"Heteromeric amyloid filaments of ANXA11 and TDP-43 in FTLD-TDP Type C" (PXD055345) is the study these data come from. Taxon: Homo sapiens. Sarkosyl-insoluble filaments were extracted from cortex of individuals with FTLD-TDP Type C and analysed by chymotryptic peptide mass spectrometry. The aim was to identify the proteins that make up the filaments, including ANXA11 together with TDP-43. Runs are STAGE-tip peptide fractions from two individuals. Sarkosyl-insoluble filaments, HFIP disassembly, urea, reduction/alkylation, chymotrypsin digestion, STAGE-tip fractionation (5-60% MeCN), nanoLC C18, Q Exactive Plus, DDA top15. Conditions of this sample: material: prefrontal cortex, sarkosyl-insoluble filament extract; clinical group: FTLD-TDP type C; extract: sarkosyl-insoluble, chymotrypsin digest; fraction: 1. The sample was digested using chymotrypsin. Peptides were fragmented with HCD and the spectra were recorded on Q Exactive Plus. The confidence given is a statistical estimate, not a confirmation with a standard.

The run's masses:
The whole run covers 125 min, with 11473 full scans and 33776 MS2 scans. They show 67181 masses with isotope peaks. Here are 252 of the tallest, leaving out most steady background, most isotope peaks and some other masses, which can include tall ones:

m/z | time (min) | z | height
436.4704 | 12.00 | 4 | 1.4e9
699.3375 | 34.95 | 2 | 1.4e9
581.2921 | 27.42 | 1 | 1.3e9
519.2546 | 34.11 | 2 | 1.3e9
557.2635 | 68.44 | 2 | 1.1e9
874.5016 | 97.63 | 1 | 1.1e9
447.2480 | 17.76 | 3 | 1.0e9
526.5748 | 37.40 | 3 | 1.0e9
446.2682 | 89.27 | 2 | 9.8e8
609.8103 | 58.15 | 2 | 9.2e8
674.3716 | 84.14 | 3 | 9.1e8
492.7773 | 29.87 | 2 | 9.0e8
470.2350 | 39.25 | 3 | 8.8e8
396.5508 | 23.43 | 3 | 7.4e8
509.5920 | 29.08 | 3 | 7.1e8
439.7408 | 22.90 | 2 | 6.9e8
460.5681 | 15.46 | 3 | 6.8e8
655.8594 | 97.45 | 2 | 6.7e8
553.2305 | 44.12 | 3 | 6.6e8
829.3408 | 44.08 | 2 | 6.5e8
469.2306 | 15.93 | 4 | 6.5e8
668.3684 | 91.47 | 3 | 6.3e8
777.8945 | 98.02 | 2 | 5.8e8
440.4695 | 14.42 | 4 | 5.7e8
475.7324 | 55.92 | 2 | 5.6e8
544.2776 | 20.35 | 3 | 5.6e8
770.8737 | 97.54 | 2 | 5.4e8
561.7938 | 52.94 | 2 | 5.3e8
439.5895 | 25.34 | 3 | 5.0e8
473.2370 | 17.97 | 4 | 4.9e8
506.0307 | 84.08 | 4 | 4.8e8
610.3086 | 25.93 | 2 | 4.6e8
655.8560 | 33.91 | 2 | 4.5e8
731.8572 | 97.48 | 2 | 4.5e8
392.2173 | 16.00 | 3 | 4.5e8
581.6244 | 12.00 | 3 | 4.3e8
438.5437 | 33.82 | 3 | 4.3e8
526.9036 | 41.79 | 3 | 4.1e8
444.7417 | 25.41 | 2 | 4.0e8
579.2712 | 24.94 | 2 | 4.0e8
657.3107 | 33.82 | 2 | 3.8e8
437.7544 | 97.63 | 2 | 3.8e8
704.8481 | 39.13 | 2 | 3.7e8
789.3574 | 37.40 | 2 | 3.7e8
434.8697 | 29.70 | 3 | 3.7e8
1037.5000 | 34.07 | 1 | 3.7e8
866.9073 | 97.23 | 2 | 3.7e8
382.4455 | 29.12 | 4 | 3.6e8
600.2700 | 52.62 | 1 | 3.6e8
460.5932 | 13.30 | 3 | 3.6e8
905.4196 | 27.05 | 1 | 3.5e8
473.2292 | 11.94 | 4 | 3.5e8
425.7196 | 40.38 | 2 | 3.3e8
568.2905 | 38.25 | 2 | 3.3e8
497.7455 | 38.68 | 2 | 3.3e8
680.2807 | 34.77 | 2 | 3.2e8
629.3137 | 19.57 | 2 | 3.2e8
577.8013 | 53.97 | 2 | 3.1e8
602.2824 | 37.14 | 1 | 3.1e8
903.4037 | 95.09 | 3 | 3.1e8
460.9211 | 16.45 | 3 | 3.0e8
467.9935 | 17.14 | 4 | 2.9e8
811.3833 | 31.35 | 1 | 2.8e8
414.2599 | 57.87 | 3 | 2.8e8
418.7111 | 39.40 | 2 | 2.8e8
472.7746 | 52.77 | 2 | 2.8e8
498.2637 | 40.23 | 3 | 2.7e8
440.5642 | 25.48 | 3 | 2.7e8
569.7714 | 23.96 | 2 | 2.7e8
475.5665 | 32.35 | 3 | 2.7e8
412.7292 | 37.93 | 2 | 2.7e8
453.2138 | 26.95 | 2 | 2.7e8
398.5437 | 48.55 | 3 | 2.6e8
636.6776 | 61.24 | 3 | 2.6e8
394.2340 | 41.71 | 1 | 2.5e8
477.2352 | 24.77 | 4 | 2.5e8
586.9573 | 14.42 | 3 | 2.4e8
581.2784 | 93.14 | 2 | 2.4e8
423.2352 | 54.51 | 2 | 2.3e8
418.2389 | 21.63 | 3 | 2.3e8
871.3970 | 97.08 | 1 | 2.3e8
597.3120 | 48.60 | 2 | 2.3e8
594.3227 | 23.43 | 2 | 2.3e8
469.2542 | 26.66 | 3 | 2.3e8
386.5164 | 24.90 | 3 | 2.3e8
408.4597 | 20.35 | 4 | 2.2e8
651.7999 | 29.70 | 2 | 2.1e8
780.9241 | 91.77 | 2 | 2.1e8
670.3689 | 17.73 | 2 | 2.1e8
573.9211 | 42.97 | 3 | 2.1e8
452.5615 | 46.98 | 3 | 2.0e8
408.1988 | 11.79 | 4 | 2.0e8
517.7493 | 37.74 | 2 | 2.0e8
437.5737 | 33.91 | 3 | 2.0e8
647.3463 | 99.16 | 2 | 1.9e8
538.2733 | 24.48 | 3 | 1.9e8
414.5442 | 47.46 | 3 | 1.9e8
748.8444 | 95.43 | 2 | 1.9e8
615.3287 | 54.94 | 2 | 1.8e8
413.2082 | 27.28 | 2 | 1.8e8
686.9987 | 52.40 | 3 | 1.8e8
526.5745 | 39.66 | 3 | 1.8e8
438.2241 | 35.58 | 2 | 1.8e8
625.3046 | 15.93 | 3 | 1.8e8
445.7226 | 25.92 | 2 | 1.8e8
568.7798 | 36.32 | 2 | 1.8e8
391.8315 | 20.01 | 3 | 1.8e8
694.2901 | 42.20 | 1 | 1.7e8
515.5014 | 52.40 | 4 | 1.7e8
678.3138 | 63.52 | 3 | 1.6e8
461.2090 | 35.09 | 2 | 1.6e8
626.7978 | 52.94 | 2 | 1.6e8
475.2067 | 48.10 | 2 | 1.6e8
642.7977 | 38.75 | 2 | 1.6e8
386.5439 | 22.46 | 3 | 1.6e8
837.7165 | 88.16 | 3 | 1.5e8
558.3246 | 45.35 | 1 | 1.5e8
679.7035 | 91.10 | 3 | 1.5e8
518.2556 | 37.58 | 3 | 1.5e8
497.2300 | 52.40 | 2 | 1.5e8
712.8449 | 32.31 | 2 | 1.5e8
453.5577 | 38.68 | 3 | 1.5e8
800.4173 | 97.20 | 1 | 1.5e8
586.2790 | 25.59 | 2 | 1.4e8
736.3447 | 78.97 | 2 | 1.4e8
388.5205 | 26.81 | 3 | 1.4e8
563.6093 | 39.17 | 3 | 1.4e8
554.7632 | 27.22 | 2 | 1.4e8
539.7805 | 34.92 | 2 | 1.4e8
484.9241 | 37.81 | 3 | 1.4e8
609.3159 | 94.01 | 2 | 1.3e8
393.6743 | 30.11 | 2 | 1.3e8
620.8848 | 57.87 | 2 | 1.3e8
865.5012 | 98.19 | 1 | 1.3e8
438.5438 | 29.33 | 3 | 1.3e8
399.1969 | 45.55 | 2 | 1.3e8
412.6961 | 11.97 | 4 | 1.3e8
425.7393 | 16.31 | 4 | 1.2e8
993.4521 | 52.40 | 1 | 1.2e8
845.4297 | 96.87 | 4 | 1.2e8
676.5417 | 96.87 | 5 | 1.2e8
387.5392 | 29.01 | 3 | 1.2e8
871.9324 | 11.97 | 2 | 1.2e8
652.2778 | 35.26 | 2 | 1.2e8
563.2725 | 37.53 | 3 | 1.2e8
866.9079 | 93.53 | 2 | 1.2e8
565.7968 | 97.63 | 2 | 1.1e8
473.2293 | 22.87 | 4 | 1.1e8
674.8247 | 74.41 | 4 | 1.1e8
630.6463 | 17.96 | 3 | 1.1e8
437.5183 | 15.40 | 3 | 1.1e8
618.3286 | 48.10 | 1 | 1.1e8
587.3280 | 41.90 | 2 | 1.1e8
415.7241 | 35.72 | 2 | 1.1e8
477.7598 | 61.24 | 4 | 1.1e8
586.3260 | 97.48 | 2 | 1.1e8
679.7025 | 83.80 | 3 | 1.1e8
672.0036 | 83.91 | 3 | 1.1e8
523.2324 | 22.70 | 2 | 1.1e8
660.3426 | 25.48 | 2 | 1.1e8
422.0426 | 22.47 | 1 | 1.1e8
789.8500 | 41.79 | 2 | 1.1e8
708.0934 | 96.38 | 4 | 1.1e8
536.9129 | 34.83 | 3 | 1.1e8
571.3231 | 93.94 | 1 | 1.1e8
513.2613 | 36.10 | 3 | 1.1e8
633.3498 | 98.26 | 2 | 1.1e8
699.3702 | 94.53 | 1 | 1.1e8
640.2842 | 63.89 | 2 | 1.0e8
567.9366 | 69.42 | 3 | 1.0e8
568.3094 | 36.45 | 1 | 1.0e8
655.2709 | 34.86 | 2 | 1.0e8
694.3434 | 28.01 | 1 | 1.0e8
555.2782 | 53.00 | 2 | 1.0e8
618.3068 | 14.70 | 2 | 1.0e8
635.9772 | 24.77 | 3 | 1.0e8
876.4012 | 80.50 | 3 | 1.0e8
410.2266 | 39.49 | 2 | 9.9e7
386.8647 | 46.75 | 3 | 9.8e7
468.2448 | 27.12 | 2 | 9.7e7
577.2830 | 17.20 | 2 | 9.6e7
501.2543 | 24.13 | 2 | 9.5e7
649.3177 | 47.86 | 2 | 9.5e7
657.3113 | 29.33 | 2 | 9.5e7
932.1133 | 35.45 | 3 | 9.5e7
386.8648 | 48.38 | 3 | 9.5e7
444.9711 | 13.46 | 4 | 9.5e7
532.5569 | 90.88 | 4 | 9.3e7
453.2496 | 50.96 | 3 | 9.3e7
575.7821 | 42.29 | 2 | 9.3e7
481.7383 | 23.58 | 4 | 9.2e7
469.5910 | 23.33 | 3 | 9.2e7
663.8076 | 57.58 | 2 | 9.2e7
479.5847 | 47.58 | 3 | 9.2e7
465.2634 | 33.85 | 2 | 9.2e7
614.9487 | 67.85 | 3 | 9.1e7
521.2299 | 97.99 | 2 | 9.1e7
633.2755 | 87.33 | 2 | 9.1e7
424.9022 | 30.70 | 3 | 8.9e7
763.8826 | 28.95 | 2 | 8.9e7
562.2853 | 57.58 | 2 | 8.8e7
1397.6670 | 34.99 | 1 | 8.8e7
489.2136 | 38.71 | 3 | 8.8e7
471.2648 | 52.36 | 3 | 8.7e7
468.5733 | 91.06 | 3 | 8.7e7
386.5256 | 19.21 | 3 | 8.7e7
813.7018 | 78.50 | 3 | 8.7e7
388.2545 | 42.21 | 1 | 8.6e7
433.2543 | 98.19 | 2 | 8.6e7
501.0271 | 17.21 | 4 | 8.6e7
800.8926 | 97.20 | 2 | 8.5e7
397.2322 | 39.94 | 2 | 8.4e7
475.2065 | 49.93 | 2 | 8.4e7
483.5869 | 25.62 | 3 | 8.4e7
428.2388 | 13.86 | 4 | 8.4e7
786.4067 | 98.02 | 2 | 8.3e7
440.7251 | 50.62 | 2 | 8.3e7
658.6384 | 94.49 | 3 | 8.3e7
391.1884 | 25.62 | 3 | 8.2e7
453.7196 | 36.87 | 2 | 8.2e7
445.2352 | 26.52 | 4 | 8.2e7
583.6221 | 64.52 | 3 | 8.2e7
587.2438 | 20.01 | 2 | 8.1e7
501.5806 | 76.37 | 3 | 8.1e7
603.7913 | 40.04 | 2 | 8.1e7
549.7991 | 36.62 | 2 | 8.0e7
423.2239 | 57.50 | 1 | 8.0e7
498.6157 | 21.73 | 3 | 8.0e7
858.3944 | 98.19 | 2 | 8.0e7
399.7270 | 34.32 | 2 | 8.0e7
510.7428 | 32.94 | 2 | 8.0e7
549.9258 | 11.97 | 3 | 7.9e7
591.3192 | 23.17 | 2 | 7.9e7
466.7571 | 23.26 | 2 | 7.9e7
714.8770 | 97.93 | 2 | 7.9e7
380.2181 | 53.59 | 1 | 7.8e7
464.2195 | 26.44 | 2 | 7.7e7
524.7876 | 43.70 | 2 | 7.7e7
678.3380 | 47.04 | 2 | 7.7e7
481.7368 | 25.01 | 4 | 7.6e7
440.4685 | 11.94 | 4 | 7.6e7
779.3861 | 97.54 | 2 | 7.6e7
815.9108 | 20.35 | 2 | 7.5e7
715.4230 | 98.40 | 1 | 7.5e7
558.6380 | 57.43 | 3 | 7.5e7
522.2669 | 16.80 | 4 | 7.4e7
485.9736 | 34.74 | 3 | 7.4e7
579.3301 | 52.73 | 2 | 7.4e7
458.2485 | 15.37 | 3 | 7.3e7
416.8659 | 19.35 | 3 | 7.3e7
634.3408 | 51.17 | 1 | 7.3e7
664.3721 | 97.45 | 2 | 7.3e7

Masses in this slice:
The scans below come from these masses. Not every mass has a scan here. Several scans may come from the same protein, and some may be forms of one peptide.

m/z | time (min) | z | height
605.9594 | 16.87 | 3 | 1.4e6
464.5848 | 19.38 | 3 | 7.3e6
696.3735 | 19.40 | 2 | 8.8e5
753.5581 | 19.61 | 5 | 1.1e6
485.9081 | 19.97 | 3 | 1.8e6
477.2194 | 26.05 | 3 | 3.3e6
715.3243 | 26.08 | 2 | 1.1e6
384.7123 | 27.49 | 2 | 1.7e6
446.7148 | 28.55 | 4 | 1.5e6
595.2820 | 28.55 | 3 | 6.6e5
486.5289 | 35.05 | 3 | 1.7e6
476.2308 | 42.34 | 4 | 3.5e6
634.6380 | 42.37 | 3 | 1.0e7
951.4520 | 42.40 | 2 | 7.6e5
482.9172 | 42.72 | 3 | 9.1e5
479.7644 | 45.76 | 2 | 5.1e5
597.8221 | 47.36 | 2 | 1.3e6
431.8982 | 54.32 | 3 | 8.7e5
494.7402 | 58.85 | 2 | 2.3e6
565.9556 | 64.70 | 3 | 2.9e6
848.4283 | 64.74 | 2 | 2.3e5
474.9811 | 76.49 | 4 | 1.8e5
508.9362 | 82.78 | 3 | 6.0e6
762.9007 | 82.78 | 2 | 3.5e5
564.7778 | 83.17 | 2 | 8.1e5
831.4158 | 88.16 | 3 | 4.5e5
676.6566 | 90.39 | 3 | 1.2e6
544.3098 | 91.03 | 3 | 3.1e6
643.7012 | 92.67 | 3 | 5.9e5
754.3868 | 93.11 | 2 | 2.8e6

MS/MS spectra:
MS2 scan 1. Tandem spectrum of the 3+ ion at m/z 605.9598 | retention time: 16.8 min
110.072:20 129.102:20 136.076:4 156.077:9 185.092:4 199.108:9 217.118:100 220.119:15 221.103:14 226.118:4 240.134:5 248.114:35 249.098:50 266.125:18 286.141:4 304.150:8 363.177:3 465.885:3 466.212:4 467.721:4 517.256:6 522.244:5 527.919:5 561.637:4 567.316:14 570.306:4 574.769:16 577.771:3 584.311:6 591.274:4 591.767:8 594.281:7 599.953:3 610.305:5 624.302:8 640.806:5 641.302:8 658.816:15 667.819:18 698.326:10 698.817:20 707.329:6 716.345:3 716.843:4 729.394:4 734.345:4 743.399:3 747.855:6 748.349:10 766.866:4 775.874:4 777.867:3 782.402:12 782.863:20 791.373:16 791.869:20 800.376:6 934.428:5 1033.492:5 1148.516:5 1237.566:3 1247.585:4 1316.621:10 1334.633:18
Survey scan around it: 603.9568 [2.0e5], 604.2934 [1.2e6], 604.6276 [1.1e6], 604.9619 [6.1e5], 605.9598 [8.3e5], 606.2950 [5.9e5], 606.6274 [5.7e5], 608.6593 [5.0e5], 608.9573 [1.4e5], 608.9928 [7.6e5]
Ranked matches:
* QHPPKDSSGQHVDVSPT [very likely, 90%]
Protein: Aconitate hydratase, mitochondrial (ACO2, Q99798)
Labelled peaks:
- imm H, 110.072
- SP internal, 185.092
- y2-H2O, 199.108
- y2, 217.118
- b2-H2O, 248.114
- b2-NH3, 249.098
- b2, 266.125
- y3-H2O, 286.141
- y3, 304.150
- b3, 363.177
- b9++, 467.721
- b11-H2O++, 591.274
- b11-NH3++, 591.767
- parent-H2O+++, 599.953
- b12-H2O++, 640.806
- b12-NH3++, 641.302
- b13-H2O++, 698.326
- b13-NH3++, 698.817
- b13++, 707.329
- b14-H2O++, 747.855
- b14-NH3++, 748.349
- y15-H2O++, 766.866
- y15++, 775.874
- b15-H2O++, 791.373
- b15-NH3++, 791.869
- b15++, 800.376
- b9, 934.428

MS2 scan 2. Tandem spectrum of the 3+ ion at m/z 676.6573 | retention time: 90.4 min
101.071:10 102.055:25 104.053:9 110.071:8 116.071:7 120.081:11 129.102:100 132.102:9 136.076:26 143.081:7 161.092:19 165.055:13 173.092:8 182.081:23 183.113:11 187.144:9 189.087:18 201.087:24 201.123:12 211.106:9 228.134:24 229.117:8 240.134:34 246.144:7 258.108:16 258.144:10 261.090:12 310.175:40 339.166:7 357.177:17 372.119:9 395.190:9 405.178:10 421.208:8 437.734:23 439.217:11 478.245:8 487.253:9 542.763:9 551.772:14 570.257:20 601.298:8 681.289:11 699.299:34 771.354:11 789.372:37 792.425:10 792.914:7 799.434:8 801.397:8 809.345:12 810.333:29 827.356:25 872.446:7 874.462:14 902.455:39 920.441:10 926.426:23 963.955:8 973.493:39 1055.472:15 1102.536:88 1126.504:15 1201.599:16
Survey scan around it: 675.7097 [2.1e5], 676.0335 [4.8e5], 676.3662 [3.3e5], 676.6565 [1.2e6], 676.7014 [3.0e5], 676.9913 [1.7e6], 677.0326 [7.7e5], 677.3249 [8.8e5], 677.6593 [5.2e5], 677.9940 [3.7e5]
Ranked matches:
* TSDLRESIAEVQEMEKY [near certain, 99%]
Protein: IQ motif and SEC7 domain-containing protein 2 (IQSEC2, Q5JU85)
Labelled peaks:
- imm Q, 101.071
- imm E, 102.055
- imm M, 104.053
- imm Y, 136.076
- a2, 161.092
- AE-CO internal, 173.092
- y1, 182.081
- SI-H2O internal, 183.113
- b2, 189.087
- AE internal, 201.087
- SI internal, 201.123
- y3-H2O++, 211.106
- VQ internal, 228.134
- DL internal, 229.117
- EK-H2O internal, 240.134
- QE internal, 258.108
- EK internal, 258.144
- EM internal, 261.090
- y2, 310.175
- EVQ-H2O internal, 339.166
- EVQ internal, 357.177
- b7++, 395.190
- y6-H2O++, 405.178
- y3-H2O, 421.208
- y3, 439.217
- b9-H2O++, 478.245
- b9++, 487.253
- b10-H2O++, 542.763
- b10++, 551.772
- y4, 570.257
- y5-H2O, 681.289
- y5, 699.299
- b7-H2O, 771.354
- b7, 789.372
- y6-H2O, 809.345
- y6-NH3, 810.333
- y6, 827.356
- a8, 874.462
- b8, 902.455
- y15++, 920.441
- y7, 926.426
- y16++, 963.955
- b9, 973.493
- y8, 1055.472
- b10, 1102.536
- y9, 1126.504
- b11, 1201.599

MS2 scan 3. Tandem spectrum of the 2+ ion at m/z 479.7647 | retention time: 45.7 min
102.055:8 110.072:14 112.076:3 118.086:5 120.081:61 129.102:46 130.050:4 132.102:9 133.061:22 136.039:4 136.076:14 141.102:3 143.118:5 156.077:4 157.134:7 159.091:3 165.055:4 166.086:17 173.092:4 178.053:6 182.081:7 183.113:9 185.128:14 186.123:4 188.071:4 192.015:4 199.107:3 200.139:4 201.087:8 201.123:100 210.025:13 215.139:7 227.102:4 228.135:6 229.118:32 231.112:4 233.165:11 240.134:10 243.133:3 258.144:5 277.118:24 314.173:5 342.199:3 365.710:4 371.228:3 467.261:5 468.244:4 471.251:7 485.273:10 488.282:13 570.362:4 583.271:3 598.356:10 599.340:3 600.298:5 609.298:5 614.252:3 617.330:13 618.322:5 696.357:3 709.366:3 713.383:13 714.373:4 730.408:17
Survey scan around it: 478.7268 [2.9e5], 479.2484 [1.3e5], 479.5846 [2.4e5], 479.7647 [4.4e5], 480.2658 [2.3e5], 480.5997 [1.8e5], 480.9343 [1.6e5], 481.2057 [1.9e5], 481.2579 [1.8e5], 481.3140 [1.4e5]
Ranked matches:
* DLLEKNIN [near certain, 99%]
Protein: Aconitate hydratase, mitochondrial (ACO2, Q99798)
Labelled peaks:
- imm E, 102.055
- y1, 133.061
- a2, 201.123
- y2-H2O, 228.135
- b2, 229.118
- b3, 342.199
- y6++, 365.710
- LEK internal, 371.228
- LEKN internal, 485.273
- y4, 488.282
- b5, 599.340
- y5-NH3, 600.298
- y5, 617.330
- b6-NH3, 696.357
- b6, 713.383
- y6, 730.408

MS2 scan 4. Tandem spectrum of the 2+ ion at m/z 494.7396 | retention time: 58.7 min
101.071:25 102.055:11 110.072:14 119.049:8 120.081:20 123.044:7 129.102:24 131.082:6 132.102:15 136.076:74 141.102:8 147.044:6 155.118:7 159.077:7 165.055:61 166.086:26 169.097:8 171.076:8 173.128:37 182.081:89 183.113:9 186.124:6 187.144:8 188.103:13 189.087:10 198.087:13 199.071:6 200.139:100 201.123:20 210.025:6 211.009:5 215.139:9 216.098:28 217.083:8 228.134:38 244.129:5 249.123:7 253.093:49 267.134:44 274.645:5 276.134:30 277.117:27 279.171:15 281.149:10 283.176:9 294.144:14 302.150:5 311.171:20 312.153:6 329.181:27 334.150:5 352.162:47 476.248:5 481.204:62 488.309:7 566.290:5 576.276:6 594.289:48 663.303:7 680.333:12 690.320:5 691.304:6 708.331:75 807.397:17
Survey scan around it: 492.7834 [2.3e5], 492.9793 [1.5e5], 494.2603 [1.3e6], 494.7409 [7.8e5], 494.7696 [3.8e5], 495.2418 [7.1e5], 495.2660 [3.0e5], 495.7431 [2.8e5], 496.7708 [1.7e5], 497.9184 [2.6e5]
Ranked matches:
* DHVELNVY [very likely, 95%]
Protein: SPRY domain-containing protein 7 (SPRYD7, Q5W111)
Labelled peaks:
- imm E, 102.055
- imm H, 110.072
- imm Y, 136.076
- y1, 182.081
- b2, 253.093
- y2, 281.149
- b3-H2O, 334.150
- b3, 352.162
- b4, 481.204
- a5, 566.290
- b5-H2O, 576.276
- b5, 594.289
- a6, 680.333
- b6-H2O, 690.320
- b6-NH3, 691.304
- b6, 708.331
- b7, 807.397

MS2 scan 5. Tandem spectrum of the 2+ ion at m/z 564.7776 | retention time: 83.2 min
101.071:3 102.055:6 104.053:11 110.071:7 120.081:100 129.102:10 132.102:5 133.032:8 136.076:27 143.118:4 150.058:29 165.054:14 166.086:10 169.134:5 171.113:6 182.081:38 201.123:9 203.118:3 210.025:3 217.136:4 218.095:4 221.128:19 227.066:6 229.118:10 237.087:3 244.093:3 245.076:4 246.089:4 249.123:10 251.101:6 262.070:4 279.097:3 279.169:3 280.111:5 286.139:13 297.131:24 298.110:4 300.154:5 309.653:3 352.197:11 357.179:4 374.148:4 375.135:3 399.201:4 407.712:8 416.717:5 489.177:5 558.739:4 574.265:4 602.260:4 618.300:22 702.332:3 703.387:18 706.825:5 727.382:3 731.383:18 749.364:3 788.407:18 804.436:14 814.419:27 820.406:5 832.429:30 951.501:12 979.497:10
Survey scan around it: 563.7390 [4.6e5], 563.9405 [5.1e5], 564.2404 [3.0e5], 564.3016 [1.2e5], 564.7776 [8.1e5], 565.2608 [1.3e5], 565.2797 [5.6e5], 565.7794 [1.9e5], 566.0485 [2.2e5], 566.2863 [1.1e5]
Ranked matches:
* SPRYNITFM [near certain, 98%]
Protein: Histone deacetylase 11 (HDAC11, Q96DB2)
Labelled peaks:
- imm M, 104.053
- imm F, 120.081
- imm Y, 136.076
- y1, 150.058
- TF-CO internal, 221.128
- TF internal, 249.123
- b5++, 309.653
- b7-H2O++, 407.712
- b7++, 416.717
- b5, 618.300
- a6, 703.387
- b6, 731.383
- a7, 804.436
- b7-H2O, 814.419
- b7, 832.429
- a8, 951.501
- b8, 979.497

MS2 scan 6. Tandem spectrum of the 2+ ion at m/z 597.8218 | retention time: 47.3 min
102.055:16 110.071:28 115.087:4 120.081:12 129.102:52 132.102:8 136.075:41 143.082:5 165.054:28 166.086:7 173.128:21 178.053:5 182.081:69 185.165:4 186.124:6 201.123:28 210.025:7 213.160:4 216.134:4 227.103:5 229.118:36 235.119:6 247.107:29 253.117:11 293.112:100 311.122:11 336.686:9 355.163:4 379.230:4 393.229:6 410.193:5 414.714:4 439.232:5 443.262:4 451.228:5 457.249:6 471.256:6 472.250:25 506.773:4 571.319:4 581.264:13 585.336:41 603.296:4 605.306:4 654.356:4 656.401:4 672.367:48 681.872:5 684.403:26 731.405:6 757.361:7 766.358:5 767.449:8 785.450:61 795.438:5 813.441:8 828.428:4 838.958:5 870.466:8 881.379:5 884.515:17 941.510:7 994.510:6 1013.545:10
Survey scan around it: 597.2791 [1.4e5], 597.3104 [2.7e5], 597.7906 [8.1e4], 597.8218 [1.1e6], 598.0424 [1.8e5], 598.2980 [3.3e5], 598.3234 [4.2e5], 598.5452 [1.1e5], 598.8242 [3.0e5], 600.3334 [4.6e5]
Ranked matches:
* TVKGGTGAIVEY [near certain, 99%]
Protein: Aconitate hydratase, mitochondrial (ACO2, Q99798)
Labelled peaks:
- imm E, 102.055
- imm Y, 136.075
- a2, 173.128
- y1, 182.081
- IV-CO internal, 185.165
- KG internal, 186.124
- b2, 201.123
- IV internal, 213.160
- VE internal, 229.118
- y2-H2O, 293.112
- y2, 311.122
- b8++, 336.686
- b9++, 393.229
- y3, 410.193
- b5, 443.262
- b8-H2O, 654.356
- b8, 672.367
- b9-H2O, 767.449
- b9, 785.450
- b10, 884.515
- y10, 994.510
- b11, 1013.545

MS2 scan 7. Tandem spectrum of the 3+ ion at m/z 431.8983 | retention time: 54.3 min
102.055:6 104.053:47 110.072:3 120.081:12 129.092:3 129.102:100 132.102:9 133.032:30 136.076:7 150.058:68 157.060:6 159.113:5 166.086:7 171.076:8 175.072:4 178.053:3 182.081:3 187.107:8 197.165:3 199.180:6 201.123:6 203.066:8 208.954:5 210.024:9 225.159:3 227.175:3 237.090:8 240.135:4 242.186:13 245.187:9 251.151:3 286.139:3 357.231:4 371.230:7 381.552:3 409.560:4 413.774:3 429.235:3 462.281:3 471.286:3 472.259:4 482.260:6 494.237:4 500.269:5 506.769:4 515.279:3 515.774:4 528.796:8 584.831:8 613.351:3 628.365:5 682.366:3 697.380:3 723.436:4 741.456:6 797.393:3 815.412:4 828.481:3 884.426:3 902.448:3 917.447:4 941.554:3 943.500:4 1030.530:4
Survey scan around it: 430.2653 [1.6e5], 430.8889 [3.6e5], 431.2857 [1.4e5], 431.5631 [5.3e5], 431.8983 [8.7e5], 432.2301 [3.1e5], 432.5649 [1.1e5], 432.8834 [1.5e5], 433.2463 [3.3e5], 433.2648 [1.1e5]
Ranked matches:
* LKEEKLLSDSM isolated at M+1 [very likely, 90%]
Labelled peaks:
- imm E, 102.055
- imm M, 104.053
- y1, 150.058
- b2-NH3, 225.159
- y2, 237.090
- b2, 242.186
- b3, 371.230
- LLSD internal, 429.235
- b8-H2O++, 462.281
- b8++, 471.286
- b4-H2O, 482.260
- b4, 500.269
- KEEK internal, 515.279
- b9++, 528.796
- b5, 628.365
- b6-H2O, 723.436
- b6, 741.456
- b8, 941.554

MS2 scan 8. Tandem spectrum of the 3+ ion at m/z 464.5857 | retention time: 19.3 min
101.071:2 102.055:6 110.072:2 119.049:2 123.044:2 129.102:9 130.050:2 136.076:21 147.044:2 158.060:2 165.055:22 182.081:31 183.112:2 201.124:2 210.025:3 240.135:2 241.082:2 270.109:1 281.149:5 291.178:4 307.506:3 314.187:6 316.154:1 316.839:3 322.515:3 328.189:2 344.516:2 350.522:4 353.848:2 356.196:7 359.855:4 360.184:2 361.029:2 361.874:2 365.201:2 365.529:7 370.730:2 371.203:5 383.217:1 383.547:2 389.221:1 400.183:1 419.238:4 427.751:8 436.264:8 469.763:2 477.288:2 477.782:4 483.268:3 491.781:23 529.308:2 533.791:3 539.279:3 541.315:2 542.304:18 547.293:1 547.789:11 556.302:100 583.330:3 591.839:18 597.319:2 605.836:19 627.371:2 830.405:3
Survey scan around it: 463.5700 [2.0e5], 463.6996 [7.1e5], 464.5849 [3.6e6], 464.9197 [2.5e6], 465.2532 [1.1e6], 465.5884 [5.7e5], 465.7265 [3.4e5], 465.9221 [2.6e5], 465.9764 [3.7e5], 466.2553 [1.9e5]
Ranked matches:
* RRAKDINQEVY [near certain, 99%]
Protein: Aconitate hydratase, mitochondrial (ACO2, Q99798)
Labelled peaks:
- imm Q, 101.071
- imm E, 102.055
- imm Y, 136.076
- y1, 182.081
- y2, 281.149
- b5++, 314.187
- b6++, 370.730
- b7-NH3++, 419.238
- b7++, 427.751
- b8-NH3++, 483.268
- b8++, 491.781
- b9-H2O++, 547.293
- b9-NH3++, 547.789
- b9++, 556.302
- b10-NH3++, 597.319
- b10++, 605.836
- b5, 627.371

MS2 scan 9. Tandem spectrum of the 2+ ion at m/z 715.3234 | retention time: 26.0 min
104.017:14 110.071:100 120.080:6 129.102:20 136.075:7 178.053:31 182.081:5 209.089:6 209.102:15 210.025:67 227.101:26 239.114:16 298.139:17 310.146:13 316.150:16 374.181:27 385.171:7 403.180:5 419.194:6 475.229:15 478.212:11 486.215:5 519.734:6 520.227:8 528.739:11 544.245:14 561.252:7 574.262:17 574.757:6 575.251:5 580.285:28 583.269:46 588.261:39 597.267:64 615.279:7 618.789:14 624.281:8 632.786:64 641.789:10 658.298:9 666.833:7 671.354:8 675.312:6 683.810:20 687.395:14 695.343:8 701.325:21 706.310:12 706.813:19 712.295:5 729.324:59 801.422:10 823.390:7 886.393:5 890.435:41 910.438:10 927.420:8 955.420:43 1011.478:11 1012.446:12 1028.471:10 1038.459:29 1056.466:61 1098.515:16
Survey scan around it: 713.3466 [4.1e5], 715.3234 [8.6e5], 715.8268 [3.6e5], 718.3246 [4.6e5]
Ranked matches:
* TGRNDANPETHAF [near certain, 99%]
Protein: Aconitate hydratase, mitochondrial (ACO2, Q99798)
Labelled peaks:
- imm H, 110.071
- imm F, 120.080
- HA internal, 209.102
- PE internal, 227.101
- TH internal, 239.114
- y3, 374.181
- y4, 475.229
- b9++, 478.212
- b10-H2O++, 519.734
- b10-NH3++, 520.227
- b10++, 528.739
- b5, 544.245
- b11-H2O++, 588.261
- b11++, 597.267
- b6, 615.279
- b12++, 632.786
- y6, 701.325
- parent-NH3++, 706.813
- b7-NH3, 712.295
- b7, 729.324
- y8, 886.393
- a9, 927.420
- b9, 955.420
- a10, 1028.471
- b10-H2O, 1038.459
- b10, 1056.466

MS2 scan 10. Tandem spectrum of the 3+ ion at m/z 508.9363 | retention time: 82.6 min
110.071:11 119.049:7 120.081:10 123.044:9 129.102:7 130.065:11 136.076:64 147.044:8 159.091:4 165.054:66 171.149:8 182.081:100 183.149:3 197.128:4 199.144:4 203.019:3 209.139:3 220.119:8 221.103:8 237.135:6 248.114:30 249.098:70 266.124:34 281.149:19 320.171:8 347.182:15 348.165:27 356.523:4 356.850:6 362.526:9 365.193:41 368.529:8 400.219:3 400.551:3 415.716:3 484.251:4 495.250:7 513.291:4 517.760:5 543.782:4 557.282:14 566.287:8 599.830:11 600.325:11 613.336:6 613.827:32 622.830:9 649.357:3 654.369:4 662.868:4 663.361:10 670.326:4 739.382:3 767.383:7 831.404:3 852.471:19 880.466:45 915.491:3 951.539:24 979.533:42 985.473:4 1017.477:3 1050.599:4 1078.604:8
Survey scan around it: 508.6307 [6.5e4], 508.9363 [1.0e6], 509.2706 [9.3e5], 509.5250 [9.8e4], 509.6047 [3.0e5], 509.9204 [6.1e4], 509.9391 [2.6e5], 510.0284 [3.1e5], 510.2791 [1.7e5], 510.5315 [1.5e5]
Ranked matches:
* QHVPETRWPIVY [near certain, 99%]
Protein: Histone deacetylase 11 (HDAC11, Q96DB2)
Labelled peaks:
- imm H, 110.071
- imm Y, 136.076
- imm W, 159.091
- y1, 182.081
- VP internal, 197.128
- HV-CO internal, 209.139
- HV internal, 237.135
- b2-H2O, 248.114
- b2-NH3, 249.098
- b2, 266.124
- y2, 281.149
- b3-H2O, 347.182
- b3-NH3, 348.165
- b3, 365.193
- b7-H2O++, 415.716
- PETR internal, 484.251
- b8++, 517.760
- b9-H2O++, 557.282
- b9++, 566.287
- b10-H2O++, 613.827
- b10++, 622.830
- b11-H2O++, 663.361
- PETRW internal, 670.326
- PETRWP internal, 767.383
- b7-NH3, 831.404

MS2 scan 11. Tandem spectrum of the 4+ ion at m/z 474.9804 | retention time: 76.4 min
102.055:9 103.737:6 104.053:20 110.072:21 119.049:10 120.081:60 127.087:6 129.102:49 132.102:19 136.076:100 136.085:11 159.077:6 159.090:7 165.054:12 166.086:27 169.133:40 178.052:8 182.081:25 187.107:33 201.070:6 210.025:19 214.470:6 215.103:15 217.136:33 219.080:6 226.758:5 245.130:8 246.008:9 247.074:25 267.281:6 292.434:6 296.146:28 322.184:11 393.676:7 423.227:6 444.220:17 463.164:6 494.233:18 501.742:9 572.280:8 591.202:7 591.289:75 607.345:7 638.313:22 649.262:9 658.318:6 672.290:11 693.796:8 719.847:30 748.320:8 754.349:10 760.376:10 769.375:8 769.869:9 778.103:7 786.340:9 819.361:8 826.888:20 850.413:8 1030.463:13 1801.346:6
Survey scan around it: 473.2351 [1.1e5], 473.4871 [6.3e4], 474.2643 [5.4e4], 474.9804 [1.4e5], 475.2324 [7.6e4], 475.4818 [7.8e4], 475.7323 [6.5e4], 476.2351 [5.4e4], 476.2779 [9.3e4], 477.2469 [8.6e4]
Ranked matches:
* IMDVYN(+0.98)RHIYPGDRF [very likely, 95%]
Protein: Histone deacetylase 11 (HDAC11, Q96DB2)
Labelled peaks:
- imm M, 104.053
- imm H, 110.072
- imm F, 120.081
- imm Y, 136.076
- y1, 166.086
- DV-CO internal, 187.107
- DV internal, 215.103
- a2, 217.136
- MD-CO internal, 219.080
- b2, 245.130
- MD internal, 247.074
- y5++, 296.146
- y2, 322.184
- y4, 494.233
- b9++, 572.280
- y5, 591.289
- y10++, 638.313
- y11++, 719.847
- y6, 754.349
- y12-H2O++, 760.376
- y12++, 769.375
- y13++, 826.888
- y7-NH3, 850.413
- b8, 1030.463

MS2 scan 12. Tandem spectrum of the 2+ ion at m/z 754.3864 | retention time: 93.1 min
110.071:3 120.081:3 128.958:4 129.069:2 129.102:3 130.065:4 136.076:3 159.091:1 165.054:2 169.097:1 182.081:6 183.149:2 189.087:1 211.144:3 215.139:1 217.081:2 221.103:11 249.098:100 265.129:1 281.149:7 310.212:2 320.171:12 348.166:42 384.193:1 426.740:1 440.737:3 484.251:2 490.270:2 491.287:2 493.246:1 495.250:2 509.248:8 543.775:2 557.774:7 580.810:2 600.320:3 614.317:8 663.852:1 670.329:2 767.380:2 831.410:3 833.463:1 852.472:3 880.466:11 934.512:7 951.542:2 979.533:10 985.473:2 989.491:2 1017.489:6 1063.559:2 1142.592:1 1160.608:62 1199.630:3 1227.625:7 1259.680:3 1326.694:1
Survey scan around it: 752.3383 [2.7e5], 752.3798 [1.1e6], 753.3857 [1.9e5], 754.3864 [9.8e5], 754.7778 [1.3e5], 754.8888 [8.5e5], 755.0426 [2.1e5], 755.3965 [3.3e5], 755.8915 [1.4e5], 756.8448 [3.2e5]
Relative to scan 10, the neutral mass is about 17.03 Da lighter. The peaks in common include scan 10's y1 and y2. Moved by the same mass, divided by the ion's charge: scan 10's b2 to 249.098, b3 to 348.166, b8++ to 509.248, b9++ to 557.774, b10++ to 614.317.
Ranked matches:
* (-17.03)-QHVPETRWPIVY [near certain, 99%]
Protein: Histone deacetylase 11 (HDAC11, Q96DB2)
Labelled peaks:
- imm H, 110.071
- imm Y, 136.076
- imm W, 159.091
- y1, 182.081
- PI-CO internal, 183.149
- PI internal, 211.144
- a2, 221.103
- b2, 249.098
- y2, 281.149
- PIV internal, 310.212
- a3, 320.171
- b3, 348.166
- PETR internal, 484.251
- y4, 491.287
- b8++, 509.248
- b9++, 557.774
- y9++, 580.810
- b10++, 614.317
- b11++, 663.852
- PETRW internal, 670.329
- PETRWP internal, 767.380
- b7, 831.410
- y6, 833.463
- y7, 934.512
- a8, 989.491
- b8, 1017.489
- y8, 1063.559
- y9-H2O, 1142.592
- y9, 1160.608
- a10, 1199.630
- b10, 1227.625
- y10, 1259.680
- b11, 1326.694

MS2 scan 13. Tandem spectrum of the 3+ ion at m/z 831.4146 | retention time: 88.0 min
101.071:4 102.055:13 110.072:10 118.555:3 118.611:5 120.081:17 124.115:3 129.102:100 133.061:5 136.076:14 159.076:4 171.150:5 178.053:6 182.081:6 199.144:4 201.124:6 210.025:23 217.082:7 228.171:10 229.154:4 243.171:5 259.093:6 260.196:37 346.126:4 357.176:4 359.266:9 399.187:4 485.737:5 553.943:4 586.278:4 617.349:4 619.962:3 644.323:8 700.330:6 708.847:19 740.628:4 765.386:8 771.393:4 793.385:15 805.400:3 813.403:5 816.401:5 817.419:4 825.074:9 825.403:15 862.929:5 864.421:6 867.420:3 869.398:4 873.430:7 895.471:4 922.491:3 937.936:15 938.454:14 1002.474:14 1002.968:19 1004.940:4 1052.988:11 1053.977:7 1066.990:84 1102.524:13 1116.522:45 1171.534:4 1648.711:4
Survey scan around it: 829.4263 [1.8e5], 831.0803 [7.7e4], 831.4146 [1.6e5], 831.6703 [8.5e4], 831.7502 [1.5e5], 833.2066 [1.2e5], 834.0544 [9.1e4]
Ranked matches:
* TREGRPSGEAFVELESEEEVKL isolated at M+1 [very likely, 90%]
Protein: Heterogeneous nuclear ribonucleoprotein H2 (HNRNPH2, P55795)
Labelled peaks:
- imm E, 102.055
- imm F, 120.081
- ES internal, 217.082
- VK internal, 228.171
- y2-NH3, 243.171
- EE internal, 259.093
- y2, 260.196
- ESE internal, 346.126
- y3, 359.266
- b9++, 485.737
- b11-NH3++, 586.278
- y5, 617.349
- b12++, 644.323
- b13-NH3++, 700.330
- b13++, 708.847
- b14++, 765.386
- y7-NH3, 816.401
- parent-H2O+++, 825.074
- parent-NH3+++, 825.403
- b16-H2O++, 864.421
- b16++, 873.430
- b17++, 937.936
- b18++, 1002.474
- b18++ M+1, 1002.968
- b19++, 1066.990
- b20++, 1116.522
- b11-NH3, 1171.534

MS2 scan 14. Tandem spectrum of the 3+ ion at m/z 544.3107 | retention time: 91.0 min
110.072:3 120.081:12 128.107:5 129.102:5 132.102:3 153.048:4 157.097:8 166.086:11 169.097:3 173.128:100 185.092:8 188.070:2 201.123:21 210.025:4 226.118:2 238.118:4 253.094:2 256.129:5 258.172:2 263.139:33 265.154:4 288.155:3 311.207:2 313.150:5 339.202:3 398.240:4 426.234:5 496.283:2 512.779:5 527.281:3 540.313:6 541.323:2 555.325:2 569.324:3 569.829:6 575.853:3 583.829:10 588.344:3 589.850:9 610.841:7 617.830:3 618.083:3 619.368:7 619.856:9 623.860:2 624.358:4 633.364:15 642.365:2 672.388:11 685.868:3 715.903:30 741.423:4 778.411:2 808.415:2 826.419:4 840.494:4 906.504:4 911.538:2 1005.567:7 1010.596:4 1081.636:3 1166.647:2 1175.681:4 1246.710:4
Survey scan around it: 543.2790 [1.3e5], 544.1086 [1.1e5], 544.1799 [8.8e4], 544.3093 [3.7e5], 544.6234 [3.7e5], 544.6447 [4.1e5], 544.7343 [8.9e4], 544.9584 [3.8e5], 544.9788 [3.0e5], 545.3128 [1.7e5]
Ranked matches:
* SISPAGIVKRDELVF [near certain, 99%]
Protein: Histone deacetylase 11 (HDAC11, Q96DB2)
Labelled peaks:
- imm F, 120.081
- SP-CO internal, 157.097
- y1, 166.086
- PA internal, 169.097
- a2, 173.128
- SP internal, 185.092
- b2, 201.123
- PAG internal, 226.118
- SPA-H2O internal, 238.118
- SPA internal, 256.129
- y2, 265.154
- b3, 288.155
- SPAG internal, 313.150
- PAGI internal, 339.202
- y10++, 588.344
- y11++, 623.860
- y12++, 672.388
- y13++, 715.903
- y6, 778.411
- y7, 906.504
- y8, 1005.567
- y10, 1175.681
- y11, 1246.710

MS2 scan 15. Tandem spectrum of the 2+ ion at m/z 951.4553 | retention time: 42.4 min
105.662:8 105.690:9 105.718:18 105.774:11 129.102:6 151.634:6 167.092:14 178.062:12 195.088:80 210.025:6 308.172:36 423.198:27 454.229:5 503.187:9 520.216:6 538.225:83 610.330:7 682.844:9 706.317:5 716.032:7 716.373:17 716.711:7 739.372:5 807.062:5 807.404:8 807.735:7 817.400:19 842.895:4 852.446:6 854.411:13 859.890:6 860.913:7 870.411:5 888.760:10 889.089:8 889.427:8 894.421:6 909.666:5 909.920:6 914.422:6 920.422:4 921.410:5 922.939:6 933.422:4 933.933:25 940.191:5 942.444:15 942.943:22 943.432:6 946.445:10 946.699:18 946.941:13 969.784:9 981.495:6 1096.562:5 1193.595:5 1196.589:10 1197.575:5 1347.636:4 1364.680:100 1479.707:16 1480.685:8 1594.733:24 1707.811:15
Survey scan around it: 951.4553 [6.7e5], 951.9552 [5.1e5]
Ranked matches:
* GHLDDPASQEIERGKSY [near certain, 99%]
Protein: Aconitate hydratase, mitochondrial (ACO2, Q99798)
Labelled peaks:
- a2, 167.092
- b2, 195.088
- b3, 308.172
- b4, 423.198
- y4, 454.229
- b5-H2O, 520.216
- b5, 538.225
- y5, 610.330
- y12++, 682.844
- b7, 706.317
- y6, 739.372
- b15++, 817.400
- y15++, 854.411
- b16++, 860.913
- y16-NH3++, 914.422
- b9, 921.410
- y16++, 922.939
- parent-H2O++, 942.444
- parent-NH3++, 942.943
- y8, 981.495
- y10, 1196.589
- y12, 1364.680
- y13, 1479.707
- y14, 1594.733
- y15, 1707.811

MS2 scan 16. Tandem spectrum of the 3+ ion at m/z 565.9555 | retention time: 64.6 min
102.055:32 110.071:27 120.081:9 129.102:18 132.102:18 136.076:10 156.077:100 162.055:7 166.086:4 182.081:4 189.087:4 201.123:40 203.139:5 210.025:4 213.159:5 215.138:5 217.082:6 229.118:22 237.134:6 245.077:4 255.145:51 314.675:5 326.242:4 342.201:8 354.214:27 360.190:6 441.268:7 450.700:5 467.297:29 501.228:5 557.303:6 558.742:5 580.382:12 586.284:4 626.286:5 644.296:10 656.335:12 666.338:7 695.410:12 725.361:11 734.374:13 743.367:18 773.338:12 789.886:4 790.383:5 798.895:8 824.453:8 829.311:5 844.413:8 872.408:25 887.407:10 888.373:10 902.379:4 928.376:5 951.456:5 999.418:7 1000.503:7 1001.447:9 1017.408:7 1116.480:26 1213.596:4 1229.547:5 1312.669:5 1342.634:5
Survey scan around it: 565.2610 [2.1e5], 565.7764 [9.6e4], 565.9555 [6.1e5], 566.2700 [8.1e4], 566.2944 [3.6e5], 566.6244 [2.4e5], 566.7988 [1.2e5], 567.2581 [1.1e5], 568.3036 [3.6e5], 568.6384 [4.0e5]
Ranked matches:
* VEAREASEEDLLVVH [near certain, 99%]
Protein: Histone deacetylase 11 (HDAC11, Q96DB2)
Labelled peaks:
- imm E, 102.055
- imm H, 110.071
- y1, 156.077
- SE-CO internal, 189.087
- a2, 201.123
- LV internal, 213.159
- SE internal, 217.082
- b2, 229.118
- y2-H2O, 237.134
- ED internal, 245.077
- y2, 255.145
- LLV internal, 326.242
- DLL internal, 342.201
- y3, 354.214
- DLLV internal, 441.268
- y4, 467.297
- b9++, 501.228
- b10++, 558.742
- y5, 580.382
- b6, 656.335
- y6, 695.410
- b7-H2O, 725.361
- y13++, 734.374
- b7, 743.367
- y14-H2O++, 789.886
- y14-NH3++, 790.383
- y14++, 798.895
- y7, 824.453
- a8, 844.413
- b8, 872.408
- b9, 1001.447
- b10, 1116.480
- b12, 1342.634

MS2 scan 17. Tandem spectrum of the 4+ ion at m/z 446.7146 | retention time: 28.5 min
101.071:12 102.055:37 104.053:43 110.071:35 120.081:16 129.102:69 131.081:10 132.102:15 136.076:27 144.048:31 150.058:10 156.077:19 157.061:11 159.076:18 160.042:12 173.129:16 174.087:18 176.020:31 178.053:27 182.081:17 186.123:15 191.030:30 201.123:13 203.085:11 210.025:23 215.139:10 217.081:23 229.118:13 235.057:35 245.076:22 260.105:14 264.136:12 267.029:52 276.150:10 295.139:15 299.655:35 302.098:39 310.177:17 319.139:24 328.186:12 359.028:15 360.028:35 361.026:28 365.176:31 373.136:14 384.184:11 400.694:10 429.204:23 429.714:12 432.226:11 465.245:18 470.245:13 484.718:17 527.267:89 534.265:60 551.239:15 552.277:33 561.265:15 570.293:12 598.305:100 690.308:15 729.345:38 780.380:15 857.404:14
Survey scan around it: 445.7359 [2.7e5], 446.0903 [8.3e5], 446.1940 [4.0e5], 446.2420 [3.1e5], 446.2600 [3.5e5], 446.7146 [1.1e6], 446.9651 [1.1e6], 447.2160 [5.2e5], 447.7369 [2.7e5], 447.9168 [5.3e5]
Ranked matches:
* EGKPASLDEGAMAGARSH [near certain, 99%]
Protein: IQ motif and SEC7 domain-containing protein 2 (IQSEC2, Q5JU85)
Labelled peaks:
- a1, 102.055
- imm M, 104.053
- imm H, 110.071
- y1, 156.077
- a2, 159.076
- SL-CO internal, 173.129
- GK internal, 186.123
- SL internal, 201.123
- AM internal, 203.085
- DE-CO internal, 217.081
- LD internal, 229.118
- DE internal, 245.076
- GAM internal, 260.105
- y5++, 264.136
- y6++, 299.655
- DEG internal, 302.098
- y7++, 365.176
- DEGA internal, 373.136
- y8++, 400.694
- y9++, 429.204
- b5-H2O, 465.245
- y4, 470.245
- y10-H2O++, 484.718
- y5, 527.267
- y11++, 551.239
- b6, 570.293
- y6, 598.305
- y7, 729.345
- b8-H2O, 780.380
- y9, 857.404

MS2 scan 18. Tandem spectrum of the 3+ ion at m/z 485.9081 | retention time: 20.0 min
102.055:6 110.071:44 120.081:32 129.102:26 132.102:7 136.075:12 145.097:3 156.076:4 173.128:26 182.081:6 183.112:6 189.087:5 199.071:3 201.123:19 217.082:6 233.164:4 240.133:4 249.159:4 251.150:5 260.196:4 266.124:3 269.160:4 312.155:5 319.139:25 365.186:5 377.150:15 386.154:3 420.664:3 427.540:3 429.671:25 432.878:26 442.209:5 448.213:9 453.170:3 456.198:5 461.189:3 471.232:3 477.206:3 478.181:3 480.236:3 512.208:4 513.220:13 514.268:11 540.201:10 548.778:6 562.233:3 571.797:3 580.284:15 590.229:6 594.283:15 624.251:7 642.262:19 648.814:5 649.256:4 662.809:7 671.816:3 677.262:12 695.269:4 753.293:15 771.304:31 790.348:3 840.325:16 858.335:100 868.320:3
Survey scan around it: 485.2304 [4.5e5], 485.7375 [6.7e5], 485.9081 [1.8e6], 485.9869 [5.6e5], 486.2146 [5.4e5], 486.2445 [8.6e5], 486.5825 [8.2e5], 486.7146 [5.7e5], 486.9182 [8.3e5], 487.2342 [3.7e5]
Ranked matches:
* TARERDVAQC(+57.02)HL [very likely, 90%]
Protein: IQ motif and SEC7 domain-containing protein 2 (IQSEC2, Q5JU85)
Labelled peaks:
- imm E, 102.055
- imm H, 110.071
- y1, 132.102
- a2, 145.097
- y2-H2O, 251.150
- y2, 269.160
- b6++, 365.186
- parent-NH3+++, 480.236
- b9++, 514.268
- b10++, 594.283
- b11++, 662.809

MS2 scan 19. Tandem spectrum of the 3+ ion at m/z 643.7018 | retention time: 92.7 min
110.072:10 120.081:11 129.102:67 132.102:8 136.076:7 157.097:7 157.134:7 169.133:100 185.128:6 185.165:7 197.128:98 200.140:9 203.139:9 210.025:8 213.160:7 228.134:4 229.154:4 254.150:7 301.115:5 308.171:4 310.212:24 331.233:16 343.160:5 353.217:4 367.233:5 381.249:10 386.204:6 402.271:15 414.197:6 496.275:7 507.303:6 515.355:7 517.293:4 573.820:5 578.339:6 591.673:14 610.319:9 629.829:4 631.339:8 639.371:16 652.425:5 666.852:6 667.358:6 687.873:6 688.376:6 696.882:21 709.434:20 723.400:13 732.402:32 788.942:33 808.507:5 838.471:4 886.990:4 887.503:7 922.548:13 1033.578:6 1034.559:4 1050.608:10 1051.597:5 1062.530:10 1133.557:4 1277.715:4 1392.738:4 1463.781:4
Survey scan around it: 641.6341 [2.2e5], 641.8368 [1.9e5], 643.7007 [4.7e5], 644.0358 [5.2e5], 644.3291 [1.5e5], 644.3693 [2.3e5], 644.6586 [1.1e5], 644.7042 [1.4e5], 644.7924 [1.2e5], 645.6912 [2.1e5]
Ranked matches:
* GVPVIADGGIQNVGHIAKAL [near certain, 99%]
Protein: Inosine-5'-monophosphate dehydrogenase 2 (IMPDH2, P12268)
Labelled peaks:
- imm H, 110.072
- a2, 129.102
- y1, 132.102
- b2, 157.097
- VP-CO internal, 169.133
- y2-H2O, 185.128
- VI-CO internal, 185.165
- VP internal, 197.128
- AK internal, 200.140
- y2, 203.139
- VI internal, 213.160
- GGI internal, 228.134
- b3, 254.150
- ADGG internal, 301.115
- GHI internal, 308.171
- PVI internal, 310.212
- y3, 331.233
- DGGI internal, 343.160
- b4, 353.217
- PVIA internal, 381.249
- y4, 402.271
- PVIAD internal, 496.275
- y5, 515.355
- y10-NH3++, 517.293
- y18+++, 591.673
- y13++, 639.371
- y14-H2O++, 687.873
- y14-NH3++, 688.376
- y14++, 696.882
- y7, 709.434
- y15-H2O++, 723.400
- y15++, 732.402
- y16++, 788.942
- y8, 808.507
- y17++, 838.471
- y9, 922.548
- y10-NH3, 1033.578
- y10, 1050.608
- y13, 1277.715
- y15, 1463.781

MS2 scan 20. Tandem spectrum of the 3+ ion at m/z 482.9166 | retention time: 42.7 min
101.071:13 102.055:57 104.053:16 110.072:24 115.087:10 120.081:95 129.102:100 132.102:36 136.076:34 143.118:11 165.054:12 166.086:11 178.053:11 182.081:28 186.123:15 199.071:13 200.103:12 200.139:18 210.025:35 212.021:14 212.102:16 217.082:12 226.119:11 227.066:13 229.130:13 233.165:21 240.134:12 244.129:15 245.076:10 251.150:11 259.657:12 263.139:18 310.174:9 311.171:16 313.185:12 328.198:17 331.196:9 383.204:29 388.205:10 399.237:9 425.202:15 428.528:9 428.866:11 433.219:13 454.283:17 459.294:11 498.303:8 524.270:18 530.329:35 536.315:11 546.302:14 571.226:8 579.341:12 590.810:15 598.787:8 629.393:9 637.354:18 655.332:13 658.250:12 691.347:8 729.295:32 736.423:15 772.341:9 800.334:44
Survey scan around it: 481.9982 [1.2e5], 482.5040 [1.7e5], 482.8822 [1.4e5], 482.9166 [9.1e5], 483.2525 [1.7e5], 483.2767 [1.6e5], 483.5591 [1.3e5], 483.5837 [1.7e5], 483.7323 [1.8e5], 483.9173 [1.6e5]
Ranked matches:
* EDMGRSAAVAKQAL [near certain, 99%]
Protein: Aconitate hydratase, mitochondrial (ACO2, Q99798)
Labelled peaks:
- imm Q, 101.071
- a1, 102.055
- imm M, 104.053
- y1, 132.102
- a2, 217.082
- b2-H2O, 227.066
- b2, 245.076
- y3-H2O, 313.185
- AKQ internal, 328.198
- y3, 331.196
- AKQA internal, 399.237
- y4, 459.294
- y5, 530.329
- y11++, 536.315
- b5-H2O, 571.226
- y6, 629.393
- b7-H2O, 729.295
- b8-H2O, 800.334

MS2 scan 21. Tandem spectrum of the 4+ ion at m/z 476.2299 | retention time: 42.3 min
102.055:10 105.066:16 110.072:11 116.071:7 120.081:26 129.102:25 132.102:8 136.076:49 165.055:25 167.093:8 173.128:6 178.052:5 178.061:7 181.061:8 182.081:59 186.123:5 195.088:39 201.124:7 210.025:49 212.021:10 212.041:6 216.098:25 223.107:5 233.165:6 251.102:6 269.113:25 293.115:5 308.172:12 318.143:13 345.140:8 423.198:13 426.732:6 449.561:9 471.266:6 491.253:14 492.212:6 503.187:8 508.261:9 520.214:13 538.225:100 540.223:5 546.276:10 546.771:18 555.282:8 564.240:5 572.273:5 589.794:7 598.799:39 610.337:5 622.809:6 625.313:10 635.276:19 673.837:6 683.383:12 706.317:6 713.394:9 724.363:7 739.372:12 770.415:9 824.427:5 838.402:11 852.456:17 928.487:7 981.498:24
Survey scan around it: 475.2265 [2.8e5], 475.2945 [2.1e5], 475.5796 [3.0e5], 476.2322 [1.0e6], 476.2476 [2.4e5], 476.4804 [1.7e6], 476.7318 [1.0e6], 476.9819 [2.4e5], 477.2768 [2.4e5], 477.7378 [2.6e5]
Same neutral mass as scan 15, at another charge and at about the same time. The peaks in common include that scan's b2, b3, b4, b5, b7, y6 and y8.
Ranked matches:
* GHLDDPASQEIERGKSY [near certain, 99%]
Protein: Aconitate hydratase, mitochondrial (ACO2, Q99798)
Labelled peaks:
- imm E, 102.055
- imm H, 110.072
- imm Y, 136.076
- a2, 167.093
- y1, 182.081
- GK internal, 186.123
- b2, 195.088
- SQ internal, 216.098
- y2-H2O, 251.102
- y2, 269.113
- b3, 308.172
- b6++, 318.143
- SQE internal, 345.140
- b4, 423.198
- y7++, 426.732
- ERGK internal, 471.266
- y8++, 491.253
- b5-H2O, 520.214
- b5, 538.225
- y9-H2O++, 546.276
- y9-NH3++, 546.771
- y9++, 555.282
- y10-H2O++, 589.794
- y10++, 598.799
- y11-H2O++, 625.313
- b6, 635.276
- y12-H2O++, 673.837
- b7, 706.317
- y6, 739.372
- y7, 852.456
- y8, 981.498

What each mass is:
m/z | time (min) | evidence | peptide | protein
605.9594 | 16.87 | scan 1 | QHPPKDSSGQHVDVSPT | ACO2
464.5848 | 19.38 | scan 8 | RRAKDINQEVY | ACO2
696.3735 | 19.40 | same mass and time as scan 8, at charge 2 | RRAKDINQEVY | ACO2
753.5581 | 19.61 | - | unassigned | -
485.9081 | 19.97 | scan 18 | TARERDVAQC(+57.02)HL | IQSEC2
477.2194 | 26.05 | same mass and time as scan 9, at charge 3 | TGRNDANPETHAF | ACO2
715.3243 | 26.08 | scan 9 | TGRNDANPETHAF | ACO2
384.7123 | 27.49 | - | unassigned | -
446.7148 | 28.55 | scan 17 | EGKPASLDEGAMAGARSH | IQSEC2
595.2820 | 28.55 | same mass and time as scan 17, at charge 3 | EGKPASLDEGAMAGARSH | IQSEC2
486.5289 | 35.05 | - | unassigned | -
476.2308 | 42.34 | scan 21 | GHLDDPASQEIERGKSY | ACO2
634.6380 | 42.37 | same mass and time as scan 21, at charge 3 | GHLDDPASQEIERGKSY | ACO2
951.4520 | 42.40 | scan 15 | GHLDDPASQEIERGKSY | ACO2
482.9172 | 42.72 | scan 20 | EDMGRSAAVAKQAL | ACO2
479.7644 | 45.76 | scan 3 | DLLEKNIN | ACO2
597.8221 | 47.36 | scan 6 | TVKGGTGAIVEY | ACO2
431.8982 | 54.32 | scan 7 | LKEEKLLSDSM isolated at M+1 | -
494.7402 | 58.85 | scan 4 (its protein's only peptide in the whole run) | DHVELNVY | SPRYD7 (rests on one peptide)
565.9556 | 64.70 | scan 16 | VEAREASEEDLLVVH | HDAC11
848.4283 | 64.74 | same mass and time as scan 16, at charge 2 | VEAREASEEDLLVVH | HDAC11
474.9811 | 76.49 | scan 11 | IMDVYN(+0.98)RHIYPGDRF | HDAC11
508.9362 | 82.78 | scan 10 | QHVPETRWPIVY | HDAC11
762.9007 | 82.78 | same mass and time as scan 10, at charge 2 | QHVPETRWPIVY | HDAC11
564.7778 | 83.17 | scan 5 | SPRYNITFM | HDAC11
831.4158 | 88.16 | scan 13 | TREGRPSGEAFVELESEEEVKL isolated at M+1 | HNRNPH2
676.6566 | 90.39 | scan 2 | TSDLRESIAEVQEMEKY | IQSEC2
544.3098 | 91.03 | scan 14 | SISPAGIVKRDELVF | HDAC11
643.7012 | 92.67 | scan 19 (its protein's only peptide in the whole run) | GVPVIADGGIQNVGHIAKAL | IMPDH2 (rests on one peptide)
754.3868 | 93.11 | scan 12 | (-17.03)-QHVPETRWPIVY | HDAC11

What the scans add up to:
- Scans 1, 3, 6, 8, 9, 15, 20 and 21: 7 peptides of Aconitate hydratase, mitochondrial (ACO2, Q99798). These scans cover residues 46-53, 72-88, 141-151, 256-267, 391-404, 477-489 and 545-561 of its 780 residues.
- Scans 2, 17 and 18: 3 peptides of IQ motif and SEC7 domain-containing protein 2 (IQSEC2, Q5JU85). These scans cover residues 148-159, 407-424 and 1073-1089 of its 1488 residues.
- Scans 5, 10, 11, 12, 14 and 16: 5 peptides of Histone deacetylase 11 (HDAC11, Q96DB2). These scans cover residues 9-29, 61-75, 200-214 and 272-286 of its 347 residues.